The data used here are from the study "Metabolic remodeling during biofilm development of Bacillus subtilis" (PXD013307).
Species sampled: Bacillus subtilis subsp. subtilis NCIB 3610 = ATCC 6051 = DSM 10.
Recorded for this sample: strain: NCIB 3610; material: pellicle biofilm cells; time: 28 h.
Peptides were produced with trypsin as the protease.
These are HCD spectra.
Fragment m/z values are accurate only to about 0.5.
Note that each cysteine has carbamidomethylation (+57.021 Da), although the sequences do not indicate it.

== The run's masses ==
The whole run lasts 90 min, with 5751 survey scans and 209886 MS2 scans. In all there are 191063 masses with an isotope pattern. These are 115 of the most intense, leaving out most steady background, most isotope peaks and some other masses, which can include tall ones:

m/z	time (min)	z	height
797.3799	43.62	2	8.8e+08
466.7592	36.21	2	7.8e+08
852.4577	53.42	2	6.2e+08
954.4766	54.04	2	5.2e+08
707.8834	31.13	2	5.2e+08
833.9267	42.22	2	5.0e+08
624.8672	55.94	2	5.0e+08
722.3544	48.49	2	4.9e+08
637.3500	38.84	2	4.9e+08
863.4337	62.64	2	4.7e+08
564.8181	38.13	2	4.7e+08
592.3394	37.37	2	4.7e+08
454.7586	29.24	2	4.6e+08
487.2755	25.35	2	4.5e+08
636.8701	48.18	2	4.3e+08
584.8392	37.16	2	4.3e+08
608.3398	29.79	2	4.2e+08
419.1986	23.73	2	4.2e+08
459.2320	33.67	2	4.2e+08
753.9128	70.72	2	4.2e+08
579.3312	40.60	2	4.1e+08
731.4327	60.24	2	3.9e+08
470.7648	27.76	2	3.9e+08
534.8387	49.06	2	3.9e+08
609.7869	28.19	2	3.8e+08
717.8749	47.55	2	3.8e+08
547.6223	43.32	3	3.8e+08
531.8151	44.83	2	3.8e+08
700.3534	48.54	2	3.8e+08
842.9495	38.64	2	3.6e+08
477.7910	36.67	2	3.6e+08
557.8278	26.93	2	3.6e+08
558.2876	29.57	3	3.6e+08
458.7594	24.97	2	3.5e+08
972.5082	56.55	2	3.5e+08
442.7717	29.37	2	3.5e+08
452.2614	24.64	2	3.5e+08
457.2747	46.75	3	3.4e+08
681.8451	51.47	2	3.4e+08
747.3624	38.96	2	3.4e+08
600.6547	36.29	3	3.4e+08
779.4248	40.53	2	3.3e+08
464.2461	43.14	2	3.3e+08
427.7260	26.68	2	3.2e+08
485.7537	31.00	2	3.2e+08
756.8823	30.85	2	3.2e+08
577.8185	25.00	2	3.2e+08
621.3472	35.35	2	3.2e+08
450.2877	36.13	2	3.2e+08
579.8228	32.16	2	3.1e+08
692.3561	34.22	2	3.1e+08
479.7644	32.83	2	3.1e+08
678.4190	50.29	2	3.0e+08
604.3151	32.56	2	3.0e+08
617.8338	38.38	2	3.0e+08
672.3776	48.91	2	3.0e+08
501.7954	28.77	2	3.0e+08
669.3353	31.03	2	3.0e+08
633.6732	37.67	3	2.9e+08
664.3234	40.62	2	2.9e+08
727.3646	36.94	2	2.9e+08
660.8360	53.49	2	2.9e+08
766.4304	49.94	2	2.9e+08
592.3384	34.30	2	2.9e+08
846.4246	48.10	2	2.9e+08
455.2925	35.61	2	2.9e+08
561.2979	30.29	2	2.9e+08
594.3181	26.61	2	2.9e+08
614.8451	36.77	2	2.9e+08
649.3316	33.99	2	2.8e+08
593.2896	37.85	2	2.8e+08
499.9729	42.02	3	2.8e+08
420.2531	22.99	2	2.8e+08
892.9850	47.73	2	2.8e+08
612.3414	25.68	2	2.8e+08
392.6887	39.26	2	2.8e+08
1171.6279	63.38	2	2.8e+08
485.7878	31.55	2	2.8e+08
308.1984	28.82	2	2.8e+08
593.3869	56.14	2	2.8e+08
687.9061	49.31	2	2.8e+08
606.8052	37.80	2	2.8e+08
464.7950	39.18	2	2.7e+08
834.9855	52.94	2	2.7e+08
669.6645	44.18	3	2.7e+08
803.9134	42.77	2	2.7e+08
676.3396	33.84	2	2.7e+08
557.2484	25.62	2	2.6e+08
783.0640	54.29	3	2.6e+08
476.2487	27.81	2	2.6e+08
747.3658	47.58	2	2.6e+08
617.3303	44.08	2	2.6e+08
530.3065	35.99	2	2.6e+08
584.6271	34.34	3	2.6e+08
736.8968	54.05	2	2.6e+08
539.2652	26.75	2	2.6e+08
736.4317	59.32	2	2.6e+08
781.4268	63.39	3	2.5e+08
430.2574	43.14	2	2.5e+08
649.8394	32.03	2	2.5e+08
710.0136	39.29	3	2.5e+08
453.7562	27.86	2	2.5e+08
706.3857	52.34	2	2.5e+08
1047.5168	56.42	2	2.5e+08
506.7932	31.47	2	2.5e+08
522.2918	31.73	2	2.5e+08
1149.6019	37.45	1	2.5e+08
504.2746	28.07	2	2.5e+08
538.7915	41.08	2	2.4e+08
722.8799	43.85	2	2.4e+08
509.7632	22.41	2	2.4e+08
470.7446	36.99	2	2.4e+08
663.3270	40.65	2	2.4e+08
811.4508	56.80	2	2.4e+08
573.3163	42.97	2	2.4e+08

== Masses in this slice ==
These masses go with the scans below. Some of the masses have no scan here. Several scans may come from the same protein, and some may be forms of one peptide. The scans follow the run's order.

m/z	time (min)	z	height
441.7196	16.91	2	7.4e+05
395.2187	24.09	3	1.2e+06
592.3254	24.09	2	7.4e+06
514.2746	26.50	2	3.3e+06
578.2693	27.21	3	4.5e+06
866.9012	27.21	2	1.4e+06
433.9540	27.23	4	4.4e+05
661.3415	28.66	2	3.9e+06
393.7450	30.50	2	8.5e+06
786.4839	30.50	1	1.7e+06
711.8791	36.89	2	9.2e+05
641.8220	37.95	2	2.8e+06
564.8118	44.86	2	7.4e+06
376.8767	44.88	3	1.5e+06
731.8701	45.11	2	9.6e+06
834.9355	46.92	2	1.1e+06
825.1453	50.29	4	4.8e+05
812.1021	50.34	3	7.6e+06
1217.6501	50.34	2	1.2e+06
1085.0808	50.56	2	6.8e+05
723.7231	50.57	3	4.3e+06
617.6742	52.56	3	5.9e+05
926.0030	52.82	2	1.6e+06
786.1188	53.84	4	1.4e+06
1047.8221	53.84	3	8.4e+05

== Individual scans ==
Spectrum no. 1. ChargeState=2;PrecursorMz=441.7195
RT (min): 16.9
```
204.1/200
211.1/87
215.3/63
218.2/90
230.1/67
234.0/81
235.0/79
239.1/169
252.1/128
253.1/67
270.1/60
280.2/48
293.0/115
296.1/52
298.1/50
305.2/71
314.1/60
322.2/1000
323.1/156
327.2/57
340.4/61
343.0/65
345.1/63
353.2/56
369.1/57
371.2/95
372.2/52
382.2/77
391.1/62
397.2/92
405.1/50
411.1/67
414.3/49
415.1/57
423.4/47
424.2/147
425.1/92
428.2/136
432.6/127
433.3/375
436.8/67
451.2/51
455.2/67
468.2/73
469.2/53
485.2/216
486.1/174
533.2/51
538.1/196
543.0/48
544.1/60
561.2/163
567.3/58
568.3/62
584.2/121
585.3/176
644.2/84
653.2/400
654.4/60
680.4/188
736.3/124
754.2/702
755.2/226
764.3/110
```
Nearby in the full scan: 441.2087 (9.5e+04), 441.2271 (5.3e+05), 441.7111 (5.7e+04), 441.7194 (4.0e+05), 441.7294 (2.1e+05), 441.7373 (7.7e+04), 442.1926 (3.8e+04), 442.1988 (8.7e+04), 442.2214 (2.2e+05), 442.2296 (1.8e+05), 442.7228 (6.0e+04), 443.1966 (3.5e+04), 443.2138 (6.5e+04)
Peptide candidates:
#1 KTDTDFR (0.95)
Source protein: Plipastatin synthase subunit E (ppsE, O31827)
Matched peaks:
- 230.1: b2
- 305.2: y2-NH3
- 322.2: y2
- 345.1: b3
- 428.2: b4-H2O
- 432.6: precursor-H2O++
- 533.2: a5
- 538.1: y4
- 544.1: b5-NH3
- 561.2: b5
- 653.2: y5
- 654.4: y5 iso1
- 754.2: y6
- 755.2: y6 iso1

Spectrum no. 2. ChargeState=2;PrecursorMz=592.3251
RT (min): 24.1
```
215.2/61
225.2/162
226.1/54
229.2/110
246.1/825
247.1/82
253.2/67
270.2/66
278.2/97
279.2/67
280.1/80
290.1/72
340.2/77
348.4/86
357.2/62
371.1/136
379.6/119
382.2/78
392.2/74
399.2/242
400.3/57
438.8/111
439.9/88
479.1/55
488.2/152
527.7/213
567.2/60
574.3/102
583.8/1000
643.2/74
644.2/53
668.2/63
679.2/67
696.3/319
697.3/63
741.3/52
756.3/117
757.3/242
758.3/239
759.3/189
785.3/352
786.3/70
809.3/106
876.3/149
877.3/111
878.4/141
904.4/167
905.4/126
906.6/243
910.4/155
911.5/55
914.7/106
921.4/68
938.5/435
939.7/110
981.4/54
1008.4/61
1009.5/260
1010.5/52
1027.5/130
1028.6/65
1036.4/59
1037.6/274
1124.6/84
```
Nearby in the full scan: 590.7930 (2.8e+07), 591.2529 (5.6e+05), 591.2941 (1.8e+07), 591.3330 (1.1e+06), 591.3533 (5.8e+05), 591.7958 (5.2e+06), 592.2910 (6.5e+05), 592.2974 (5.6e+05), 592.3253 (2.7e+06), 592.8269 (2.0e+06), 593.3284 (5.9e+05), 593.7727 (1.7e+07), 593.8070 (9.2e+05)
Peptide candidates:
#1 RIEPAEIEAR (0.99)
Source protein: Plipastatin synthase subunit E (ppsE, O31827)
Matched peaks:
- 246.1: y2
- 253.2: b2-NH3
- 270.2: b2
- 357.2: y3-H2O
- 371.1: a3
- 382.2: b3-NH3
- 399.2: b3
- 400.3: b3 iso1
- 479.1: b4-NH3
- 488.2: y4
- 567.2: b5
- 668.2: a6
- 679.2: b6-NH3
- 696.3: b6
- 697.3: b6 iso1
- 785.3: y7
- 786.3: y7 iso1
- 809.3: b7
- 910.4: a8
- 921.4: b8-NH3
- 938.5: b8
- 939.7: b8 iso1
- 981.4: a9
- 1009.5: b9
- 1027.5: y9
- 1028.6: y9 iso1

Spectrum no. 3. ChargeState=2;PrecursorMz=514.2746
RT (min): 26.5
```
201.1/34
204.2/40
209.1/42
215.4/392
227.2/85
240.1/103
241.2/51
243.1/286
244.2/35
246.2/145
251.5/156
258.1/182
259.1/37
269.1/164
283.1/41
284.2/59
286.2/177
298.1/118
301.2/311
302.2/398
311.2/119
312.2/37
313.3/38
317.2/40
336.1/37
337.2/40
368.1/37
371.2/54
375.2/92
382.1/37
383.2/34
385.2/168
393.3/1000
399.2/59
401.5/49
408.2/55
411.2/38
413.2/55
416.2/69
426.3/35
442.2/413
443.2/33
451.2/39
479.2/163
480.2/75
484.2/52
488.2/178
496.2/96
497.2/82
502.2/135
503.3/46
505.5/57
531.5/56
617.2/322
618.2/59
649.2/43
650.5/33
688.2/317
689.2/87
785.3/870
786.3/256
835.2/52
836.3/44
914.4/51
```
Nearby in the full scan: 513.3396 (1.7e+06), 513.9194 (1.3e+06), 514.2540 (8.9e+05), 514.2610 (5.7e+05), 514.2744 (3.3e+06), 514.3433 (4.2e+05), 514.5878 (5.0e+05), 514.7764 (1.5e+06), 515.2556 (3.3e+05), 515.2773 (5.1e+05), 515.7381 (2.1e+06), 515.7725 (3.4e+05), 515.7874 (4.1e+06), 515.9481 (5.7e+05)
Against scan 2, the neutral mass is about 156.10 Da lighter. Shared peaks include that scan's y2, y4 and y7. Shifted by that mass: scan 2's b3 to 243.1 (b2 here), b5 to 411.2 (b4 here).
Peptide candidates:
#1 IEPAEIEAR (0.99)
Source protein: Plipastatin synthase subunit E (ppsE, O31827)
Matched peaks:
- 215.4: a2
- 243.1: b2
- 246.2: y2
- 375.2: y3
- 393.3: y7++
- 411.2: b4
- 488.2: y4
- 617.2: y5
- 618.2: y5 iso1
- 688.2: y6
- 689.2: y6 iso1
- 785.3: y7
- 786.3: y7 iso1
- 914.4: y8

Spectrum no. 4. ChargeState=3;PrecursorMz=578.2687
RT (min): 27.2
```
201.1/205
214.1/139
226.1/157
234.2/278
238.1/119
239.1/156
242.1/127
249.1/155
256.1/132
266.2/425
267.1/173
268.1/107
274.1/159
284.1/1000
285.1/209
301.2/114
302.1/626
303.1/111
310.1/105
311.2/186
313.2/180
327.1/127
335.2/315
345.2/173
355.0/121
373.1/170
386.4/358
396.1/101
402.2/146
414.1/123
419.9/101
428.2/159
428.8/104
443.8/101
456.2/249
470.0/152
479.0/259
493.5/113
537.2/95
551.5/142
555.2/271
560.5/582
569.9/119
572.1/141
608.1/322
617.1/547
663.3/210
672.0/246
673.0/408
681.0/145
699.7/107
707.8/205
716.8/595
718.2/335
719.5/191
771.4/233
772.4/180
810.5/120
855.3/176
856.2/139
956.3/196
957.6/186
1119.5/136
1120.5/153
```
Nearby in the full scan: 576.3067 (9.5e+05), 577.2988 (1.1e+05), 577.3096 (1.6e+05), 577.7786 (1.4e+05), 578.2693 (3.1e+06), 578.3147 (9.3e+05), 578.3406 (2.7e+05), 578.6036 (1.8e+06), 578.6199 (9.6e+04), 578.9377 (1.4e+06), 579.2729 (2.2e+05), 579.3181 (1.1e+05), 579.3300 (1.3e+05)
Peptide candidates:
#1 DGEAQLYTHYVGDHK (0.99)
Source protein: Plipastatin synthase subunit E (ppsE, O31827)
Matched peaks:
- 266.2: y2-H2O
- 274.1: a3
- 284.1: y2
- 302.1: b3
- 355.0: b4-H2O
- 373.1: b4
- 428.2: y7++
- 456.2: y4
- 479.0: y8++
- 537.2: y5-H2O
- 555.2: y5
- 560.5: y9++
- 617.1: y10++
- 681.0: y11++
- 716.8: y12++
- 718.2: y6
- 855.3: y7
- 956.3: y8
- 1119.5: y9

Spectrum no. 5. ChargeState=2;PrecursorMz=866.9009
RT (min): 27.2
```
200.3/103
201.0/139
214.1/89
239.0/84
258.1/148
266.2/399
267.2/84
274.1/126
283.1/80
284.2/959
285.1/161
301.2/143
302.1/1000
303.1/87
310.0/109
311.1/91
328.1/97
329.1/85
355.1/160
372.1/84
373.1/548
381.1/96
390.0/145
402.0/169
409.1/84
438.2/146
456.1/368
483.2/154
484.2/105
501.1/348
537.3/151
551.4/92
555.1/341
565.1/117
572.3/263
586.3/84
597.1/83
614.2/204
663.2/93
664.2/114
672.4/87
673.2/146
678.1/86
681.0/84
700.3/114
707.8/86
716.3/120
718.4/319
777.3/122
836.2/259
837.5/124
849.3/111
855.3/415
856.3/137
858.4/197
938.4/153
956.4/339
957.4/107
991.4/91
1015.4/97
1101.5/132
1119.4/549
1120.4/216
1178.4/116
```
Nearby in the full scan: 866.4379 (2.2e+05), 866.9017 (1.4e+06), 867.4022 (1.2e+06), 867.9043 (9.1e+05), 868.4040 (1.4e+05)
Same neutral mass as scan 4, in a different charge state and at about the same time. Shared peaks include scan 4's y2, y4, y5, y6, y7, y8, y9 and y11++.
Peptide candidates:
#1 DGEAQLYTHYVGDHK (0.99)
Source protein: Plipastatin synthase subunit E (ppsE, O31827)
Matched peaks:
- 266.2: y2-H2O
- 274.1: a3
- 284.2: y2
- 302.1: b3
- 355.1: b4-H2O
- 373.1: b4
- 381.1: y3-H2O
- 438.2: y4-H2O
- 456.1: y4
- 483.2: b5-H2O
- 501.1: b5
- 555.1: y5
- 586.3: a6
- 597.1: b6-NH3
- 614.2: b6
- 681.0: y11++
- 700.3: y6-H2O
- 718.4: y6
- 777.3: b7
- 855.3: y7
- 856.3: y7 iso1
- 956.4: y8
- 957.4: y8 iso1
- 1015.4: b9
- 1119.4: y9
- 1120.4: y9 iso1
- 1178.4: b10

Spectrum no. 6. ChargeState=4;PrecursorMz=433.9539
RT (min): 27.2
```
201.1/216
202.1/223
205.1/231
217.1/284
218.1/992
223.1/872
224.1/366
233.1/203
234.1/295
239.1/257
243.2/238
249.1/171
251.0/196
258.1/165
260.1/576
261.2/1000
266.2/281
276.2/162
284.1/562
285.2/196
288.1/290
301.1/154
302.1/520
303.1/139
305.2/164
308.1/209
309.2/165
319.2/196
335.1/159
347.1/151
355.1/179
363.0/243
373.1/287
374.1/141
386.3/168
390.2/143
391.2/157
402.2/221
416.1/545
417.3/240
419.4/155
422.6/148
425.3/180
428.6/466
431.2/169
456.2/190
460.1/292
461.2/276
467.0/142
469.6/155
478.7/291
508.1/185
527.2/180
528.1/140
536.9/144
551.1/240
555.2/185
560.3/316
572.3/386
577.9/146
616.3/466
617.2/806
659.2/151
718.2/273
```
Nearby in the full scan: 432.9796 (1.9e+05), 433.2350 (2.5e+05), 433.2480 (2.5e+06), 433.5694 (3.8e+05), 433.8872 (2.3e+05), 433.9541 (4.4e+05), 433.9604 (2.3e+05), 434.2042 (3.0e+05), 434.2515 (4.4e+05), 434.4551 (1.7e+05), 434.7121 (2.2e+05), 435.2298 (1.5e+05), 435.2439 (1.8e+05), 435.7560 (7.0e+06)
The same neutral mass as scan 5, in a different charge state and at about the same time. Recurring here: scan 5's b3, b4, y2, y4, y5 and y6.
Peptide candidates:
#1 DGEAQLYTHYVGDHK (0.99)
Source protein: Plipastatin synthase subunit E (ppsE, O31827)
Matched peaks:
- 284.1: y2
- 302.1: b3
- 355.1: b4-H2O
- 373.1: b4
- 428.6: y7++
- 456.2: y4
- 478.7: y8++
- 555.2: y5
- 560.3: y9++
- 617.2: y10++
- 718.2: y6

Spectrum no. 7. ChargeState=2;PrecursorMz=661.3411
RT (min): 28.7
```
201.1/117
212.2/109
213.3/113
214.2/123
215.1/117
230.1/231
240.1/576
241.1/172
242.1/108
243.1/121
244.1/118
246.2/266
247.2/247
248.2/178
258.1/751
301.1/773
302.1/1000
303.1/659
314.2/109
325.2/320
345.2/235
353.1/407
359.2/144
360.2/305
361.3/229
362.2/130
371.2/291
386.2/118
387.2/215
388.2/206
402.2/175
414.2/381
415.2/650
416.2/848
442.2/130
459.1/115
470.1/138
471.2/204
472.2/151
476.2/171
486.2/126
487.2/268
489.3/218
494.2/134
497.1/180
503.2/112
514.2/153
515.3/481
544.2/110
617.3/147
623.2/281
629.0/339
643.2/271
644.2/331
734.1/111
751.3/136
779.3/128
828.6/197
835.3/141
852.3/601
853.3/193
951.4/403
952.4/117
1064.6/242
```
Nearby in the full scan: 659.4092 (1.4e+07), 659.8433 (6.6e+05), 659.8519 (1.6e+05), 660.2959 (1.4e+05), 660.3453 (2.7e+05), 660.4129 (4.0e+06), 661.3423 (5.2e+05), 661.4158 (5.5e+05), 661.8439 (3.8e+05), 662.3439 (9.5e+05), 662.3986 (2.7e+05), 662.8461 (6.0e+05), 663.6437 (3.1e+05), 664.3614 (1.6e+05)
Peptide candidates:
#1 EQIVTQFNNTK (0.99)
Source protein: Plipastatin synthase subunit E (ppsE, O31827)
Matched peaks:
- 230.1: a2 or y2-H2O
- 240.1: b2-H2O
- 258.1: b2
- 353.1: b3-H2O
- 371.2: b3
- 442.2: a4
- 470.1: b4
- 476.2: y4
- 623.2: y5
- 751.3: y6
- 835.3: y7-NH3
- 852.3: y7
- 853.3: y7 iso1
- 951.4: y8
- 952.4: y8 iso1
- 1064.6: y9

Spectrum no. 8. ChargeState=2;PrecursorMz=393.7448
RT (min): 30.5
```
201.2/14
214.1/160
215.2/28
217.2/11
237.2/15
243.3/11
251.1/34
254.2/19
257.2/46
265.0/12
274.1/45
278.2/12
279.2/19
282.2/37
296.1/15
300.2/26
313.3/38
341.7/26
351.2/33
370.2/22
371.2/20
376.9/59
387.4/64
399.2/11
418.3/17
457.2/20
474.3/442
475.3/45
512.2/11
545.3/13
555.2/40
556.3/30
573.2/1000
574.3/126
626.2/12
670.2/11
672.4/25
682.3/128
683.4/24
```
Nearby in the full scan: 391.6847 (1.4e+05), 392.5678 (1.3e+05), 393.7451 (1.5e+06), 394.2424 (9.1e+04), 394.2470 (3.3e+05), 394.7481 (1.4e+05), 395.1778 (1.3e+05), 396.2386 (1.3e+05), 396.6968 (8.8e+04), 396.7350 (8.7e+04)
Peptide candidates:
#1 NVVSLVR (0.99)
Source protein: Plipastatin synthase subunit E (ppsE, O31827)
Matched peaks:
- 214.1: b2
- 257.2: y2-NH3
- 274.1: y2
- 313.3: b3
- 370.2: y3-NH3
- 387.4: y3
- 474.3: y4
- 475.3: y4 iso1
- 555.2: y5-H2O
- 573.2: y5
- 574.3: y5 iso1
- 672.4: y6

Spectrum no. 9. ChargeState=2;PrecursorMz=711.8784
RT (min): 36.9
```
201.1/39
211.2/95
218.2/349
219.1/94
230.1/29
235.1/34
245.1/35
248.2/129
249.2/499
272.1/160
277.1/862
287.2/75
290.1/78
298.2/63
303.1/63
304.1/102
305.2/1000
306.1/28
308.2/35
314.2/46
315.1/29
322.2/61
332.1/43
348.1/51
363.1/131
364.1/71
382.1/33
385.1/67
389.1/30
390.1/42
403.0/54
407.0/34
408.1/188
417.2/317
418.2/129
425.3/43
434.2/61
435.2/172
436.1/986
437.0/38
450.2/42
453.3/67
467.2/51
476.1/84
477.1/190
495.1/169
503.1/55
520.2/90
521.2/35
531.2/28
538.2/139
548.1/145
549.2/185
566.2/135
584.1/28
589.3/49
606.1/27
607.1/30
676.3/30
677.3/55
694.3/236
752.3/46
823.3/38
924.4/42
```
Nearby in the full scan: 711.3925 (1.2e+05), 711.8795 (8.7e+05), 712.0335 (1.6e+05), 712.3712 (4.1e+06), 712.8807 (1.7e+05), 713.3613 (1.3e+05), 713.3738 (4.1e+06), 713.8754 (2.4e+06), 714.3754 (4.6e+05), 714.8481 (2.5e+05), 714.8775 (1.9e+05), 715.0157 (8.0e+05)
Peptide candidates:
#1 PISNSTAYILDTK (0.90)
Source protein: Plipastatin synthase subunit E (ppsE, O31827)
Matched peaks:
- 211.2: b2
- 230.1: y2-H2O
- 248.2: y2
- 298.2: b3
- 363.1: y3
- 476.1: y4
- 589.3: y5
- 752.3: y6
- 823.3: y7
- 924.4: y8

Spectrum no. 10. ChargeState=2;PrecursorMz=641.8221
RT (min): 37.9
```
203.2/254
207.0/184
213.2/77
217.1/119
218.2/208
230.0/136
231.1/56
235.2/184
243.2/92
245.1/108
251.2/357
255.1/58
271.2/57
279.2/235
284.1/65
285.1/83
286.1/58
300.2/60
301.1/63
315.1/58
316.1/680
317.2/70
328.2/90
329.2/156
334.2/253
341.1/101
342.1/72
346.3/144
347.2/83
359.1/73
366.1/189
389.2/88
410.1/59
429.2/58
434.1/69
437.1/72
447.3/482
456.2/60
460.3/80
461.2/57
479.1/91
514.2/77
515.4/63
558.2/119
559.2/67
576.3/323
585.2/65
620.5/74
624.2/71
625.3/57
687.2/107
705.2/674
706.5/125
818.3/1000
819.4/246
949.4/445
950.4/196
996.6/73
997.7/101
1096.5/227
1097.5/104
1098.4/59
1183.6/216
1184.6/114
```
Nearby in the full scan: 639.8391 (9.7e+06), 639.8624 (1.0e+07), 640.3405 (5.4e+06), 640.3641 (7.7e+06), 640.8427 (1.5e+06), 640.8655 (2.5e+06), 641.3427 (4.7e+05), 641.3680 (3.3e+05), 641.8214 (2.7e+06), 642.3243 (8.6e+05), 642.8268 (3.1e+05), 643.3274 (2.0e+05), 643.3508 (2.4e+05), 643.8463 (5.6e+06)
Peptide candidates:
#1 VSFMLEETQAK (0.99)
Source protein: Plipastatin synthase subunit E (ppsE, O31827)
Matched peaks:
- 218.2: y2
- 316.1: b3-H2O
- 328.2: y3-H2O
- 329.2: y3-NH3
- 334.2: b3
- 346.3: y3
- 429.2: y4-H2O
- 437.1: a4
- 447.3: y4
- 558.2: y5-H2O
- 576.3: y5
- 687.2: y6-H2O
- 705.2: y6
- 818.3: y7
- 819.4: y7 iso1
- 949.4: y8
- 950.4: y8 iso1
- 1096.5: y9
- 1097.5: y9 iso1
- 1183.6: y10
- 1184.6: y10 iso1

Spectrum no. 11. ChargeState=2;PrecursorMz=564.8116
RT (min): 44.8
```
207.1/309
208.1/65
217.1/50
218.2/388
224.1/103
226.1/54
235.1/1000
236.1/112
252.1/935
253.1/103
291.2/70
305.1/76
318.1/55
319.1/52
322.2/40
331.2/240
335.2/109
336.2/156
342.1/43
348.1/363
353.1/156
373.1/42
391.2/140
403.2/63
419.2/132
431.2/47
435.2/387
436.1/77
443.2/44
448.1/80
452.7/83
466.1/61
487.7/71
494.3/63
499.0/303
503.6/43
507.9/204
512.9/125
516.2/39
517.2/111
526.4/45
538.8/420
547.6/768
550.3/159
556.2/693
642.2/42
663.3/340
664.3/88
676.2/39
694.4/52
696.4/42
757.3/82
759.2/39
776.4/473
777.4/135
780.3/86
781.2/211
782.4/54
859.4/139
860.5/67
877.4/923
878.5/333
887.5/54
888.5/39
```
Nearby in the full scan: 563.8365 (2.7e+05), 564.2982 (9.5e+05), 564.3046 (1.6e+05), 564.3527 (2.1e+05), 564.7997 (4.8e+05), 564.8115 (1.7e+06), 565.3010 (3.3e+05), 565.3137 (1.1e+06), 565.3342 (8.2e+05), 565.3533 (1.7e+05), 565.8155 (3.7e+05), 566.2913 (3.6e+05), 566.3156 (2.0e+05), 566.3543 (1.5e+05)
Peptide candidates:
#1 NHTIIDLFR (0.99)
Source protein: Plipastatin synthase subunit E (ppsE, O31827)
Matched peaks:
- 224.1: a2
- 235.1: b2-NH3
- 252.1: b2
- 305.1: y2-NH3
- 322.2: y2
- 335.2: b3-H2O
- 336.2: b3-NH3
- 353.1: b3
- 435.2: y3
- 436.1: y3 iso1
- 448.1: b4-H2O
- 466.1: b4
- 507.9: y8++
- 550.3: y4
- 556.2: precursor-H2O++
- 663.3: y5
- 664.3: y5 iso1
- 676.2: b6-H2O
- 694.4: b6
- 776.4: y6
- 777.4: y6 iso1
- 859.4: y7-H2O
- 877.4: y7
- 878.5: y7 iso1

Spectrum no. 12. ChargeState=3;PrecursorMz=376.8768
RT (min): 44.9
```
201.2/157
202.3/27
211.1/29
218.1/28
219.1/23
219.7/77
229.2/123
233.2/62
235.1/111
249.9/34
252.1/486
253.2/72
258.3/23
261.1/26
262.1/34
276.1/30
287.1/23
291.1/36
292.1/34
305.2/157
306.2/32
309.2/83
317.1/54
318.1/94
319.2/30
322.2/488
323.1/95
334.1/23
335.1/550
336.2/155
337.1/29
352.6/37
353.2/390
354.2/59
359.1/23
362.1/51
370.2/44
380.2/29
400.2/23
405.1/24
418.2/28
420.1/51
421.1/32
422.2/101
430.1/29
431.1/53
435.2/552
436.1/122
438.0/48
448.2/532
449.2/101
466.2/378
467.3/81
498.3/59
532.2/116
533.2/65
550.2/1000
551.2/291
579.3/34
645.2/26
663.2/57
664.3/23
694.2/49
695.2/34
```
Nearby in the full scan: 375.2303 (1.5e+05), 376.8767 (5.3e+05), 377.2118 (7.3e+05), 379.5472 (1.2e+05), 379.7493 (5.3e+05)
The same neutral mass as scan 11, at another charge and at about the same time. The peaks in common include scan 11's b2, b3, b4, y2, y3 and y4.
Peptide candidates:
#1 NHTIIDLFR (0.99)
Source protein: Plipastatin synthase subunit E (ppsE, O31827)
Matched peaks:
- 235.1: b2-NH3
- 252.1: b2
- 305.2: y2-NH3
- 322.2: y2
- 335.1: b3-H2O
- 353.2: b3
- 354.2: b3 iso1
- 418.2: y3-NH3
- 435.2: y3
- 436.1: y3 iso1
- 448.2: b4-H2O
- 449.2: b4-H2O iso1
- 466.2: b4
- 467.3: b4 iso1
- 532.2: y4-H2O
- 550.2: y4
- 551.2: y4 iso1
- 579.3: b5

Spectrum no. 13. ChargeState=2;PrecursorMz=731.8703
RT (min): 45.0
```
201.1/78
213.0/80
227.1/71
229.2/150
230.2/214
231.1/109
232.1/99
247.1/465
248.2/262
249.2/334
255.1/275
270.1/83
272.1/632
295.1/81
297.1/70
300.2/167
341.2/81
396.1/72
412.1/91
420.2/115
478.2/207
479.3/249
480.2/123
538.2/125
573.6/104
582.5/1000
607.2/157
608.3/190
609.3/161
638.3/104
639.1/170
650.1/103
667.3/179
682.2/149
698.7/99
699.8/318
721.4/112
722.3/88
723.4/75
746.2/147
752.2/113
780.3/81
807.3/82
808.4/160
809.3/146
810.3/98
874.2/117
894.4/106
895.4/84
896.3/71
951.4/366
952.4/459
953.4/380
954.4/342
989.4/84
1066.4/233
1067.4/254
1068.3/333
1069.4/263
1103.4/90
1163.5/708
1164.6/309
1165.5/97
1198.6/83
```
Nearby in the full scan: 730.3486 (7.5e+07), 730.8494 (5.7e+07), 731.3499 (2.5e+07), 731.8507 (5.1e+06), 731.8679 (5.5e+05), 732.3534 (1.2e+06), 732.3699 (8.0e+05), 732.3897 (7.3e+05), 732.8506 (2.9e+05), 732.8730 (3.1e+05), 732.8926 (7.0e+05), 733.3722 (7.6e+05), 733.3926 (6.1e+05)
Peptide candidates:
#1 WLPDGNLEYISR (0.99)
Source protein: Plipastatin synthase subunit E (ppsE, O31827)
Matched peaks:
- 272.1: a2
- 300.2: b2
- 538.2: y4
- 582.5: y10++
- 667.3: y5
- 780.3: y6
- 894.4: y7
- 951.4: y8
- 1066.4: y9
- 1163.5: y10
- 1164.6: y10 iso1

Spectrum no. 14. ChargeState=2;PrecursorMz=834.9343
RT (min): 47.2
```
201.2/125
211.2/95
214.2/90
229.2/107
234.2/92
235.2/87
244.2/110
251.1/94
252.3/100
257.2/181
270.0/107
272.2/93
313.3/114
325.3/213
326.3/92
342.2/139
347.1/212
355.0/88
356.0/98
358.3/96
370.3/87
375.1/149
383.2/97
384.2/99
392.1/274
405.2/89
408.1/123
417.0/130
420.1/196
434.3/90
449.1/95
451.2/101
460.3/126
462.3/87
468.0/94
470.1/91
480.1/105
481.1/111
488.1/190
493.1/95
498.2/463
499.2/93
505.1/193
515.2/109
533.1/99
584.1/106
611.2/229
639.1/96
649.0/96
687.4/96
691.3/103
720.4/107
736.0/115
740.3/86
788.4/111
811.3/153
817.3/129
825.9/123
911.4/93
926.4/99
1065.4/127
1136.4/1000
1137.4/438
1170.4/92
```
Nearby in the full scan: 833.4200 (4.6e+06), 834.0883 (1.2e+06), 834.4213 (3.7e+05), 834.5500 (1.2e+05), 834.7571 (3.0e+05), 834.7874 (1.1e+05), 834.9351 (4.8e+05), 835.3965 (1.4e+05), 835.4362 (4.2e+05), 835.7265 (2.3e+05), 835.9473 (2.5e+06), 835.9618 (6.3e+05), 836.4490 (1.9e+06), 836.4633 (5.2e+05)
Peptide candidates:
#1 AGGAYLPLDAELPPER (0.99)
Source protein: Plipastatin synthase subunit E (ppsE, O31827)
Matched peaks:
- 257.2: b4
- 392.1: a5
- 420.1: b5
- 480.1: y4-H2O
- 498.2: y4
- 499.2: y4 iso1
- 505.1: a6
- 515.2: b6-H2O
- 533.1: b6
- 611.2: y5
- 740.3: y6
- 811.3: y7
- 825.9: precursor-H2O++
- 911.4: b10-H2O
- 926.4: y8
- 1136.4: y10
- 1137.4: y10 iso1

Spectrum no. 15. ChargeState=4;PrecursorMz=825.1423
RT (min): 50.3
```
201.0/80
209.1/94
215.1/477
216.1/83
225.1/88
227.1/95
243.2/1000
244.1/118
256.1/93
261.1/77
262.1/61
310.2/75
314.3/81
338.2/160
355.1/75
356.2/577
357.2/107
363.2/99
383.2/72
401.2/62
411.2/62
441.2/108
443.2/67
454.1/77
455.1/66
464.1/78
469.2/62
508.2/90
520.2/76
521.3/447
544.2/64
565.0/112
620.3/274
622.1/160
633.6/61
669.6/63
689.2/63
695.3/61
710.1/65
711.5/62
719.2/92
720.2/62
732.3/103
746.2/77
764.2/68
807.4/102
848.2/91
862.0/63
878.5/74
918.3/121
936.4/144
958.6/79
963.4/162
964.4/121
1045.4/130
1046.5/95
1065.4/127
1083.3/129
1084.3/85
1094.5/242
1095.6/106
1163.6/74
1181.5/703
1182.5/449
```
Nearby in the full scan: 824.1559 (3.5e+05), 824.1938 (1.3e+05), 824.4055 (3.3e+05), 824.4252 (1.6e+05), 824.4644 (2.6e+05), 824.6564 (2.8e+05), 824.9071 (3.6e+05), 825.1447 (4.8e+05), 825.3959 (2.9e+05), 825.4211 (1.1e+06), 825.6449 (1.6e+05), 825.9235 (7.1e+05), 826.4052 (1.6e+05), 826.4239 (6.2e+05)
Peptide candidates:
#1 HACPDLALHNIYGPTENTTFSTFFEMKR (0.75)
Source protein: Plipastatin synthase subunit E (ppsE, O31827), if the peptide is right
Matched peaks:
- 209.1: b2
- 383.2: b7++
- 508.2: b9++
- 622.1: b11++
- 732.3: b13++
- 807.4: y20+++
- 878.5: b8
- 918.3: y15++
- 958.6: y7
- 1045.4: y8
- 1046.5: y8 iso1

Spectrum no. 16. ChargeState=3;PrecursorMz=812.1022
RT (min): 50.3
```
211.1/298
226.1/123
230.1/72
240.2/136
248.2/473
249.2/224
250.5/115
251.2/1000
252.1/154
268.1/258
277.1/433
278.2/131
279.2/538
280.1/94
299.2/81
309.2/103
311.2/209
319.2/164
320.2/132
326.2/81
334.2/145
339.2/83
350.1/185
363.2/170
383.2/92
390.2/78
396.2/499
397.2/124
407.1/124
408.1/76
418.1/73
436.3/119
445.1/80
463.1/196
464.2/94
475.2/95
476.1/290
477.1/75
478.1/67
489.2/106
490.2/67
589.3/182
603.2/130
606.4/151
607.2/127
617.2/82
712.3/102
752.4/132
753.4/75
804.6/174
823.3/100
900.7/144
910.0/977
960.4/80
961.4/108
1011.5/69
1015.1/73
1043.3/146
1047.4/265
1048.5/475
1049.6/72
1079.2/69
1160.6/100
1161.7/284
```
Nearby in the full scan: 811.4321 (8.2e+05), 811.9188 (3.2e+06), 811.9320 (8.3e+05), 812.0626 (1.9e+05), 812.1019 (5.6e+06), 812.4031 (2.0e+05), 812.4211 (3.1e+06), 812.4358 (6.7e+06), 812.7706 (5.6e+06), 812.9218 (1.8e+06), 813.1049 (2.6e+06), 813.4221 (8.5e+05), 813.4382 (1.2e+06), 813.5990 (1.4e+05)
Compared with scan 9, this peptide measures about 1011.54 Da heavier. The peaks in common include that scan's y2, y3, y4, y5, y6 and y7.
Peptide candidates:
#1 DYAGPIPIGKPISNSTAYILDTK (0.99)
Source protein: Plipastatin synthase subunit E (ppsE, O31827)
Matched peaks:
- 230.1: y2-H2O
- 248.2: y2
- 251.2: a2
- 279.2: b2
- 350.1: b3
- 363.2: y3
- 407.1: b4
- 476.1: y4
- 477.1: y4 iso1
- 589.3: y5
- 617.2: b6
- 712.3: b14++ or y13++
- 752.4: y6
- 753.4: y6 iso1
- 804.6: y15++
- 823.3: y7
- 900.7: y17-H2O++
- 910.0: y17++
- 1011.5: y9
- 1043.3: y20++
- 1160.6: y22++

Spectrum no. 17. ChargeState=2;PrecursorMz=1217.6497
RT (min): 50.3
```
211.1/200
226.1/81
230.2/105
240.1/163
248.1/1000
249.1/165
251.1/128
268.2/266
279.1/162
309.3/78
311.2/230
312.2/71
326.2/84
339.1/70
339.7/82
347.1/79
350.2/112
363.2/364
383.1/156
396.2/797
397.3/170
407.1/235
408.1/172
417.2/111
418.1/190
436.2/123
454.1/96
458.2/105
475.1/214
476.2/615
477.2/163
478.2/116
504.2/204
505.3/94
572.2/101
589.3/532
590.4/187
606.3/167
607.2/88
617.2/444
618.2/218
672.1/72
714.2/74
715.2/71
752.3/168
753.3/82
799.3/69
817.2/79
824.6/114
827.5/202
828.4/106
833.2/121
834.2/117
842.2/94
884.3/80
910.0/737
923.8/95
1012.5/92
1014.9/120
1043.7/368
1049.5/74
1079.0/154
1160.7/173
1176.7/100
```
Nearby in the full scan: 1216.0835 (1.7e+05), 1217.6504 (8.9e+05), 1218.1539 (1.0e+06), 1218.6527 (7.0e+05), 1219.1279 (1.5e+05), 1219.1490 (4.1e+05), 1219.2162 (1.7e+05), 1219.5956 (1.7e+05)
Same neutral mass as scan 16, in a different charge state and at about the same time. The peaks in common include that scan's b3, b4, b6, y2, y3, y4, y5 and y6.
Peptide candidates:
#1 DYAGPIPIGKPISNSTAYILDTK (0.99)
Source protein: Plipastatin synthase subunit E (ppsE, O31827)
Matched peaks:
- 248.1: y2
- 251.1: a2
- 279.1: b2
- 350.2: b3
- 363.2: y3
- 407.1: b4
- 458.2: y4-H2O
- 476.2: y4
- 477.2: y4 iso1
- 504.2: b5
- 589.3: y5
- 590.4: y5 iso1
- 617.2: b6
- 618.2: b6 iso1
- 714.2: b7
- 752.3: y6
- 753.3: y6 iso1
- 799.3: a8
- 827.5: b8
- 828.4: b8 iso1
- 1012.5: b10

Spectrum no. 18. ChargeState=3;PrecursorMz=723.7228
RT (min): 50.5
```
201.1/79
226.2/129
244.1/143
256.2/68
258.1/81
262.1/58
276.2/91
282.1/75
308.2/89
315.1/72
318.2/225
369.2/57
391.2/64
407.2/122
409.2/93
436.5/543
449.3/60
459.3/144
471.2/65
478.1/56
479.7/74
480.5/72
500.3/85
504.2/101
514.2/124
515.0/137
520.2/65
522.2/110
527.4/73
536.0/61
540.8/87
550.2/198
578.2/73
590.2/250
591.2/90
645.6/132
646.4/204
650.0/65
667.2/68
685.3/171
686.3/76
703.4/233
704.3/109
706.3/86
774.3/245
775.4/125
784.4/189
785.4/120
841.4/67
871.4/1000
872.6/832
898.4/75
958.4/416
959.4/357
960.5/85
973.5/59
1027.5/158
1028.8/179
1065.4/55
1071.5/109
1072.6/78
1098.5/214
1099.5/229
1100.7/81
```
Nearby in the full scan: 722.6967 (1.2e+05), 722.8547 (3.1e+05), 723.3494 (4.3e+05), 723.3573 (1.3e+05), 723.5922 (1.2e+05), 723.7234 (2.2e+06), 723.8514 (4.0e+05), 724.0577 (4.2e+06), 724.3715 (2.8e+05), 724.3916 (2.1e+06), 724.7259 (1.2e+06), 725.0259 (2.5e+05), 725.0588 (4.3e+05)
Peptide candidates:
#1 GLHTLYVGGEALSPALMNAVR (0.99)
Source protein: Plipastatin synthase subunit E (ppsE, O31827)
Matched peaks:
- 256.2: y2-H2O
- 308.2: b3
- 391.2: b4-H2O
- 409.2: b4
- 436.5: y8++
- 459.3: y4
- 479.7: y9++
- 504.2: b5-H2O
- 514.2: b10++
- 522.2: b5
- 527.4: y10-H2O++
- 540.8: b11-H2O++
- 590.2: y5
- 591.2: y5 iso1
- 650.0: b13++
- 685.3: b6
- 703.4: y6
- 704.3: y6 iso1
- 774.3: y7
- 775.4: y7 iso1
- 784.4: b7
- 785.4: b7 iso1
- 841.4: b8
- 871.4: y8
- 898.4: b9
- 958.4: y9
- 1027.5: b10
- 1071.5: y10
- 1072.6: y10 iso1
- 1098.5: b11

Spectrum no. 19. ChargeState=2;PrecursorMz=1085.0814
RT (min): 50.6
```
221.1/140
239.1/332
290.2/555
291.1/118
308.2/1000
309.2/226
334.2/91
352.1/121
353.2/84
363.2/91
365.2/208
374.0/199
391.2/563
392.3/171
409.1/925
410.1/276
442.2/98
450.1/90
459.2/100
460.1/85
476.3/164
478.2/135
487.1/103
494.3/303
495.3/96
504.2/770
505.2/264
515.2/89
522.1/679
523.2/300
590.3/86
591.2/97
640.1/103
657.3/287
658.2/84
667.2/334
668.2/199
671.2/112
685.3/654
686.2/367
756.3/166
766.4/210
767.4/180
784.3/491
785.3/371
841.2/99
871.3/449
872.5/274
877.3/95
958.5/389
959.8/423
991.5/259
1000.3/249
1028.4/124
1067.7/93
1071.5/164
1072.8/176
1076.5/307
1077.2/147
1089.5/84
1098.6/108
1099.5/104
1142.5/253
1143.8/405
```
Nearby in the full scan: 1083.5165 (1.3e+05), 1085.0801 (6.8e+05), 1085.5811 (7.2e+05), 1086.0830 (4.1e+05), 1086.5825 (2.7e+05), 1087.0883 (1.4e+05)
Same neutral mass as scan 18, at another charge and at about the same time. Recurring here: scan 18's b6, b7, b8, y4, y5, y8, y9 and y10.
Peptide candidates:
#1 GLHTLYVGGEALSPALMNAVR (0.99)
Source protein: Plipastatin synthase subunit E (ppsE, O31827)
Matched peaks:
- 308.2: b3
- 391.2: b4-H2O
- 392.3: b4-H2O iso1
- 409.1: b4
- 410.1: b4 iso1
- 442.2: y4-NH3
- 459.2: y4
- 504.2: b5-H2O
- 505.2: b5-H2O iso1
- 522.1: b5
- 523.2: b5 iso1
- 590.3: y5
- 657.3: a6
- 667.2: b6-H2O
- 685.3: b6
- 686.2: b6 iso1
- 756.3: a7 or y7-H2O
- 766.4: b7-H2O
- 784.3: b7
- 841.2: b8
- 871.3: y8
- 872.5: y8 iso1
- 958.5: y9
- 1071.5: y10
- 1076.5: precursor-H2O++
- 1142.5: y11

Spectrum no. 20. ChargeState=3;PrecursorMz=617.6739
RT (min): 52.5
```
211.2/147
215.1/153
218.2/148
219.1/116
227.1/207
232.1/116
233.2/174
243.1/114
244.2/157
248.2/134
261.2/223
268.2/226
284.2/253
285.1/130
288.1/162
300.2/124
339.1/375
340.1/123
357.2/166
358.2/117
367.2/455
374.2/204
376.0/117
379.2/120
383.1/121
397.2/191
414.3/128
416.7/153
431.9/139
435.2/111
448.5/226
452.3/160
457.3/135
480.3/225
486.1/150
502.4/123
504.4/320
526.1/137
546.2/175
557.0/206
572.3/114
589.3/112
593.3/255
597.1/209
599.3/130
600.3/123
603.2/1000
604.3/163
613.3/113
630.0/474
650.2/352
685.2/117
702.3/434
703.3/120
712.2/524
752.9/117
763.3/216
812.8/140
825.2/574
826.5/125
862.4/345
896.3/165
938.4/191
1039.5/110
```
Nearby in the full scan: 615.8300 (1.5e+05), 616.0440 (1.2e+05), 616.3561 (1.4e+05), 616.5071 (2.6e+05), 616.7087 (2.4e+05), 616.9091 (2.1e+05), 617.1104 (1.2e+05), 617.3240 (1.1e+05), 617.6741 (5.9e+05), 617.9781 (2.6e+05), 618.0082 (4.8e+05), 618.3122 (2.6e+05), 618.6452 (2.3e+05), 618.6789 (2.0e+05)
Peptide candidates:
#1 LLPIGVPGELCVGGDGVAK (0.90)
Source protein: Plipastatin synthase subunit E (ppsE, O31827)
Matched peaks:
- 218.2: y2
- 227.1: b2
- 374.2: y4
- 431.9: y9++
- 546.2: y6
- 593.3: b6
- 603.2: y7
- 604.3: y7 iso1
- 630.0: y13++
- 702.3: y8
- 703.3: y8 iso1
- 812.8: y17++
- 862.4: y9

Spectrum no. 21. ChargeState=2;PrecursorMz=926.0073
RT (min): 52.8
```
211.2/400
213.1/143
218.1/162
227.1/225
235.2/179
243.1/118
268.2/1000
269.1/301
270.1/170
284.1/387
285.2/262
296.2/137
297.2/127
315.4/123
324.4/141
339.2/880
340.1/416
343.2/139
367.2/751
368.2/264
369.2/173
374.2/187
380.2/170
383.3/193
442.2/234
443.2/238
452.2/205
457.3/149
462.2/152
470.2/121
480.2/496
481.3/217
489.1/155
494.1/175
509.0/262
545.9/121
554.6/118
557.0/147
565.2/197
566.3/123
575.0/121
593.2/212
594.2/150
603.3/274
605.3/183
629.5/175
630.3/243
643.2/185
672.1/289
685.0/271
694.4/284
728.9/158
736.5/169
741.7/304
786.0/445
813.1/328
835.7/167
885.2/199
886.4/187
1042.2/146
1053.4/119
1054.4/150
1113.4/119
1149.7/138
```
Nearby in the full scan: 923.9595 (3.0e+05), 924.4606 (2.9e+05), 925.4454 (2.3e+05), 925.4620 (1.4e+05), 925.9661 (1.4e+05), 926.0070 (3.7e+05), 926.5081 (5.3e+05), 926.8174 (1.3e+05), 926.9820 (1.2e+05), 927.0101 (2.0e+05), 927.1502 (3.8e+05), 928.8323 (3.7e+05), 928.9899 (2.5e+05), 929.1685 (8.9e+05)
Same neutral mass as scan 20, at another charge and at about the same time. Shared peaks include scan 20's b2, b6, y2, y4, y7 and y17++.
Peptide candidates:
#1 LLPIGVPGELCVGGDGVAK (0.99)
Source protein: Plipastatin synthase subunit E (ppsE, O31827)
Matched peaks:
- 218.1: y2
- 227.1: b2
- 296.2: a3
- 324.4: b3
- 374.2: y4
- 489.1: y5
- 494.1: b5
- 593.2: b6
- 603.3: y7
- 813.1: y17++
- 1149.7: b11

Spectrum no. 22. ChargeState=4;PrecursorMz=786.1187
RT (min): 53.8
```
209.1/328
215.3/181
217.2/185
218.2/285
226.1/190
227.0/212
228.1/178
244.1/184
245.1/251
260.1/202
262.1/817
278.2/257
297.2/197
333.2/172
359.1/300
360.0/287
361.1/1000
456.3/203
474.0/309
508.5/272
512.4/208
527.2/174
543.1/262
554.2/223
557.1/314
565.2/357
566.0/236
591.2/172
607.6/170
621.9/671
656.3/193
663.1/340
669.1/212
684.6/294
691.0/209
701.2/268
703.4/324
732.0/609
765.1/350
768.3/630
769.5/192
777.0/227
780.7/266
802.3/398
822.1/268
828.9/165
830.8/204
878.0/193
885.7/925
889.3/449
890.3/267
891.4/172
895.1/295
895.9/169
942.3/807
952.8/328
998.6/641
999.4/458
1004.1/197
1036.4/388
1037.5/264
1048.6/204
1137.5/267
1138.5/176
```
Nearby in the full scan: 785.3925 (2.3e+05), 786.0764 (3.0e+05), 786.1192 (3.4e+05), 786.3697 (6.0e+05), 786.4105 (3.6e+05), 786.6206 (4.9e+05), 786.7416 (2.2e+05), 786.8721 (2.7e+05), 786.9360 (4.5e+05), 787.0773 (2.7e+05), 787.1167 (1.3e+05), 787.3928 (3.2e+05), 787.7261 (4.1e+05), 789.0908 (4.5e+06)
Peptide candidates:
#1 HACPDLALHNIYGPTENTTFSTFFEMK (0.99)
Source protein: Plipastatin synthase subunit E (ppsE, O31827)
Matched peaks:
- 209.1: b2
- 260.1: y2-H2O
- 278.2: y2
- 554.2: y4
- 565.2: b10++
- 621.9: b11++
- 669.1: b18+++
- 701.2: y5
- 703.4: b12++
- 732.0: b13++
- 765.1: b7
- 780.7: b14++ or b21+++
- 802.3: y6
- 830.8: b15++
- 889.3: y7
- 890.3: y7 iso1
- 895.9: b16++
- 952.8: b17++
- 1036.4: y8
- 1037.5: y8 iso1
- 1137.5: y9
- 1138.5: y9 iso1

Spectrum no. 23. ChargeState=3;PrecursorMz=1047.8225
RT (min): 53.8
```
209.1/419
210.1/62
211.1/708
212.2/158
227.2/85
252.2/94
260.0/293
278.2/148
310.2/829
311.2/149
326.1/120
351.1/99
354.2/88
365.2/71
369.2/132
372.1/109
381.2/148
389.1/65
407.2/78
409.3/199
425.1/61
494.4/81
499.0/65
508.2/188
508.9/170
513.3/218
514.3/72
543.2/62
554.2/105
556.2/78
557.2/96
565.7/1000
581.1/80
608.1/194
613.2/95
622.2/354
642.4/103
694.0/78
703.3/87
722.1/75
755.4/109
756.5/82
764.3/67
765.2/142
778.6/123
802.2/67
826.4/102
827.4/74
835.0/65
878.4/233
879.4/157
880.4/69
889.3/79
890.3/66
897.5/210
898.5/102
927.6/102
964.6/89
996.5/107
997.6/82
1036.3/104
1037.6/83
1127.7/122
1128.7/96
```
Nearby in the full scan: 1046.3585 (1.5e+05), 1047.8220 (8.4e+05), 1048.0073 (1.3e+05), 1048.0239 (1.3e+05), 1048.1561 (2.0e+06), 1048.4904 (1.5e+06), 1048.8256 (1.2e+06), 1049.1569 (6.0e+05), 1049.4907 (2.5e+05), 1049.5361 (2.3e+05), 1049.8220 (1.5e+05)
The same neutral mass as scan 22, at another charge and at about the same time. Recurring here: that scan's b7, b11++, b12++, y2, y4, y6, y7 and y8.
Peptide candidates:
#1 HACPDLALHNIYGPTENTTFSTFFEMK (0.99)
Source protein: Plipastatin synthase subunit E (ppsE, O31827)
Matched peaks:
- 209.1: b2
- 278.2: y2
- 351.1: b3-H2O or y5++
- 369.2: b3
- 389.1: y3-H2O
- 407.2: y3
- 508.2: b9++
- 554.2: y4
- 565.7: b10++
- 581.1: b5
- 622.2: b11++
- 703.3: b12++
- 765.2: b7
- 802.2: y6
- 878.4: b8
- 879.4: b8 iso1
- 889.3: y7
- 1036.3: y8

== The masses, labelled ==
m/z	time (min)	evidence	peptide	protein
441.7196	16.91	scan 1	KTDTDFR	ppsE
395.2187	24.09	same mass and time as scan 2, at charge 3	RIEPAEIEAR	ppsE
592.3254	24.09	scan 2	RIEPAEIEAR	ppsE
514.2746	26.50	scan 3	IEPAEIEAR	ppsE
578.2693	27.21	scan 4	DGEAQLYTHYVGDHK	ppsE
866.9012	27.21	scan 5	DGEAQLYTHYVGDHK	ppsE
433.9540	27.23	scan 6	DGEAQLYTHYVGDHK	ppsE
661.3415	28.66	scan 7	EQIVTQFNNTK	ppsE
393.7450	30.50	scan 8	NVVSLVR	ppsE
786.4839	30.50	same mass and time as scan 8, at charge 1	NVVSLVR	ppsE
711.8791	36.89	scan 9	PISNSTAYILDTK	ppsE
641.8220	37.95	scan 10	VSFMLEETQAK	ppsE
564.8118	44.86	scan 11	NHTIIDLFR	ppsE
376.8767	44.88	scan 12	NHTIIDLFR	ppsE
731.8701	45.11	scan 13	WLPDGNLEYISR	ppsE
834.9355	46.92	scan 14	AGGAYLPLDAELPPER	ppsE
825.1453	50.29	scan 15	HACPDLALHNIYGPTENTTFSTFFEMKR (uncertain)	ppsE, if the peptide is right
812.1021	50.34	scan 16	DYAGPIPIGKPISNSTAYILDTK	ppsE
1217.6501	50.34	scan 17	DYAGPIPIGKPISNSTAYILDTK	ppsE
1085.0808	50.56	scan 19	GLHTLYVGGEALSPALMNAVR	ppsE
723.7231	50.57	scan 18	GLHTLYVGGEALSPALMNAVR	ppsE
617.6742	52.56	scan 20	LLPIGVPGELCVGGDGVAK	ppsE
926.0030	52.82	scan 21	LLPIGVPGELCVGGDGVAK	ppsE
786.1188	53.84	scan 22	HACPDLALHNIYGPTENTTFSTFFEMK	ppsE
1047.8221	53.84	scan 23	HACPDLALHNIYGPTENTTFSTFFEMK	ppsE

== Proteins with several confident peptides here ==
- Scans 1, 2, 3, 4, 5, 6, 7, 8, 9, 10, 11, 12, 13, 14, 16, 17, 18, 19, 20, 21, 22 and 23: 15 peptides of Plipastatin synthase subunit E (ppsE, O31827). These scans cover residues 459-469, 475-483, 549-575, 640-646, 730-777, 779-801, 804-822, 855-866, 877-886 and 904-925 of its 1279 residues. Scan 15 may belong here too.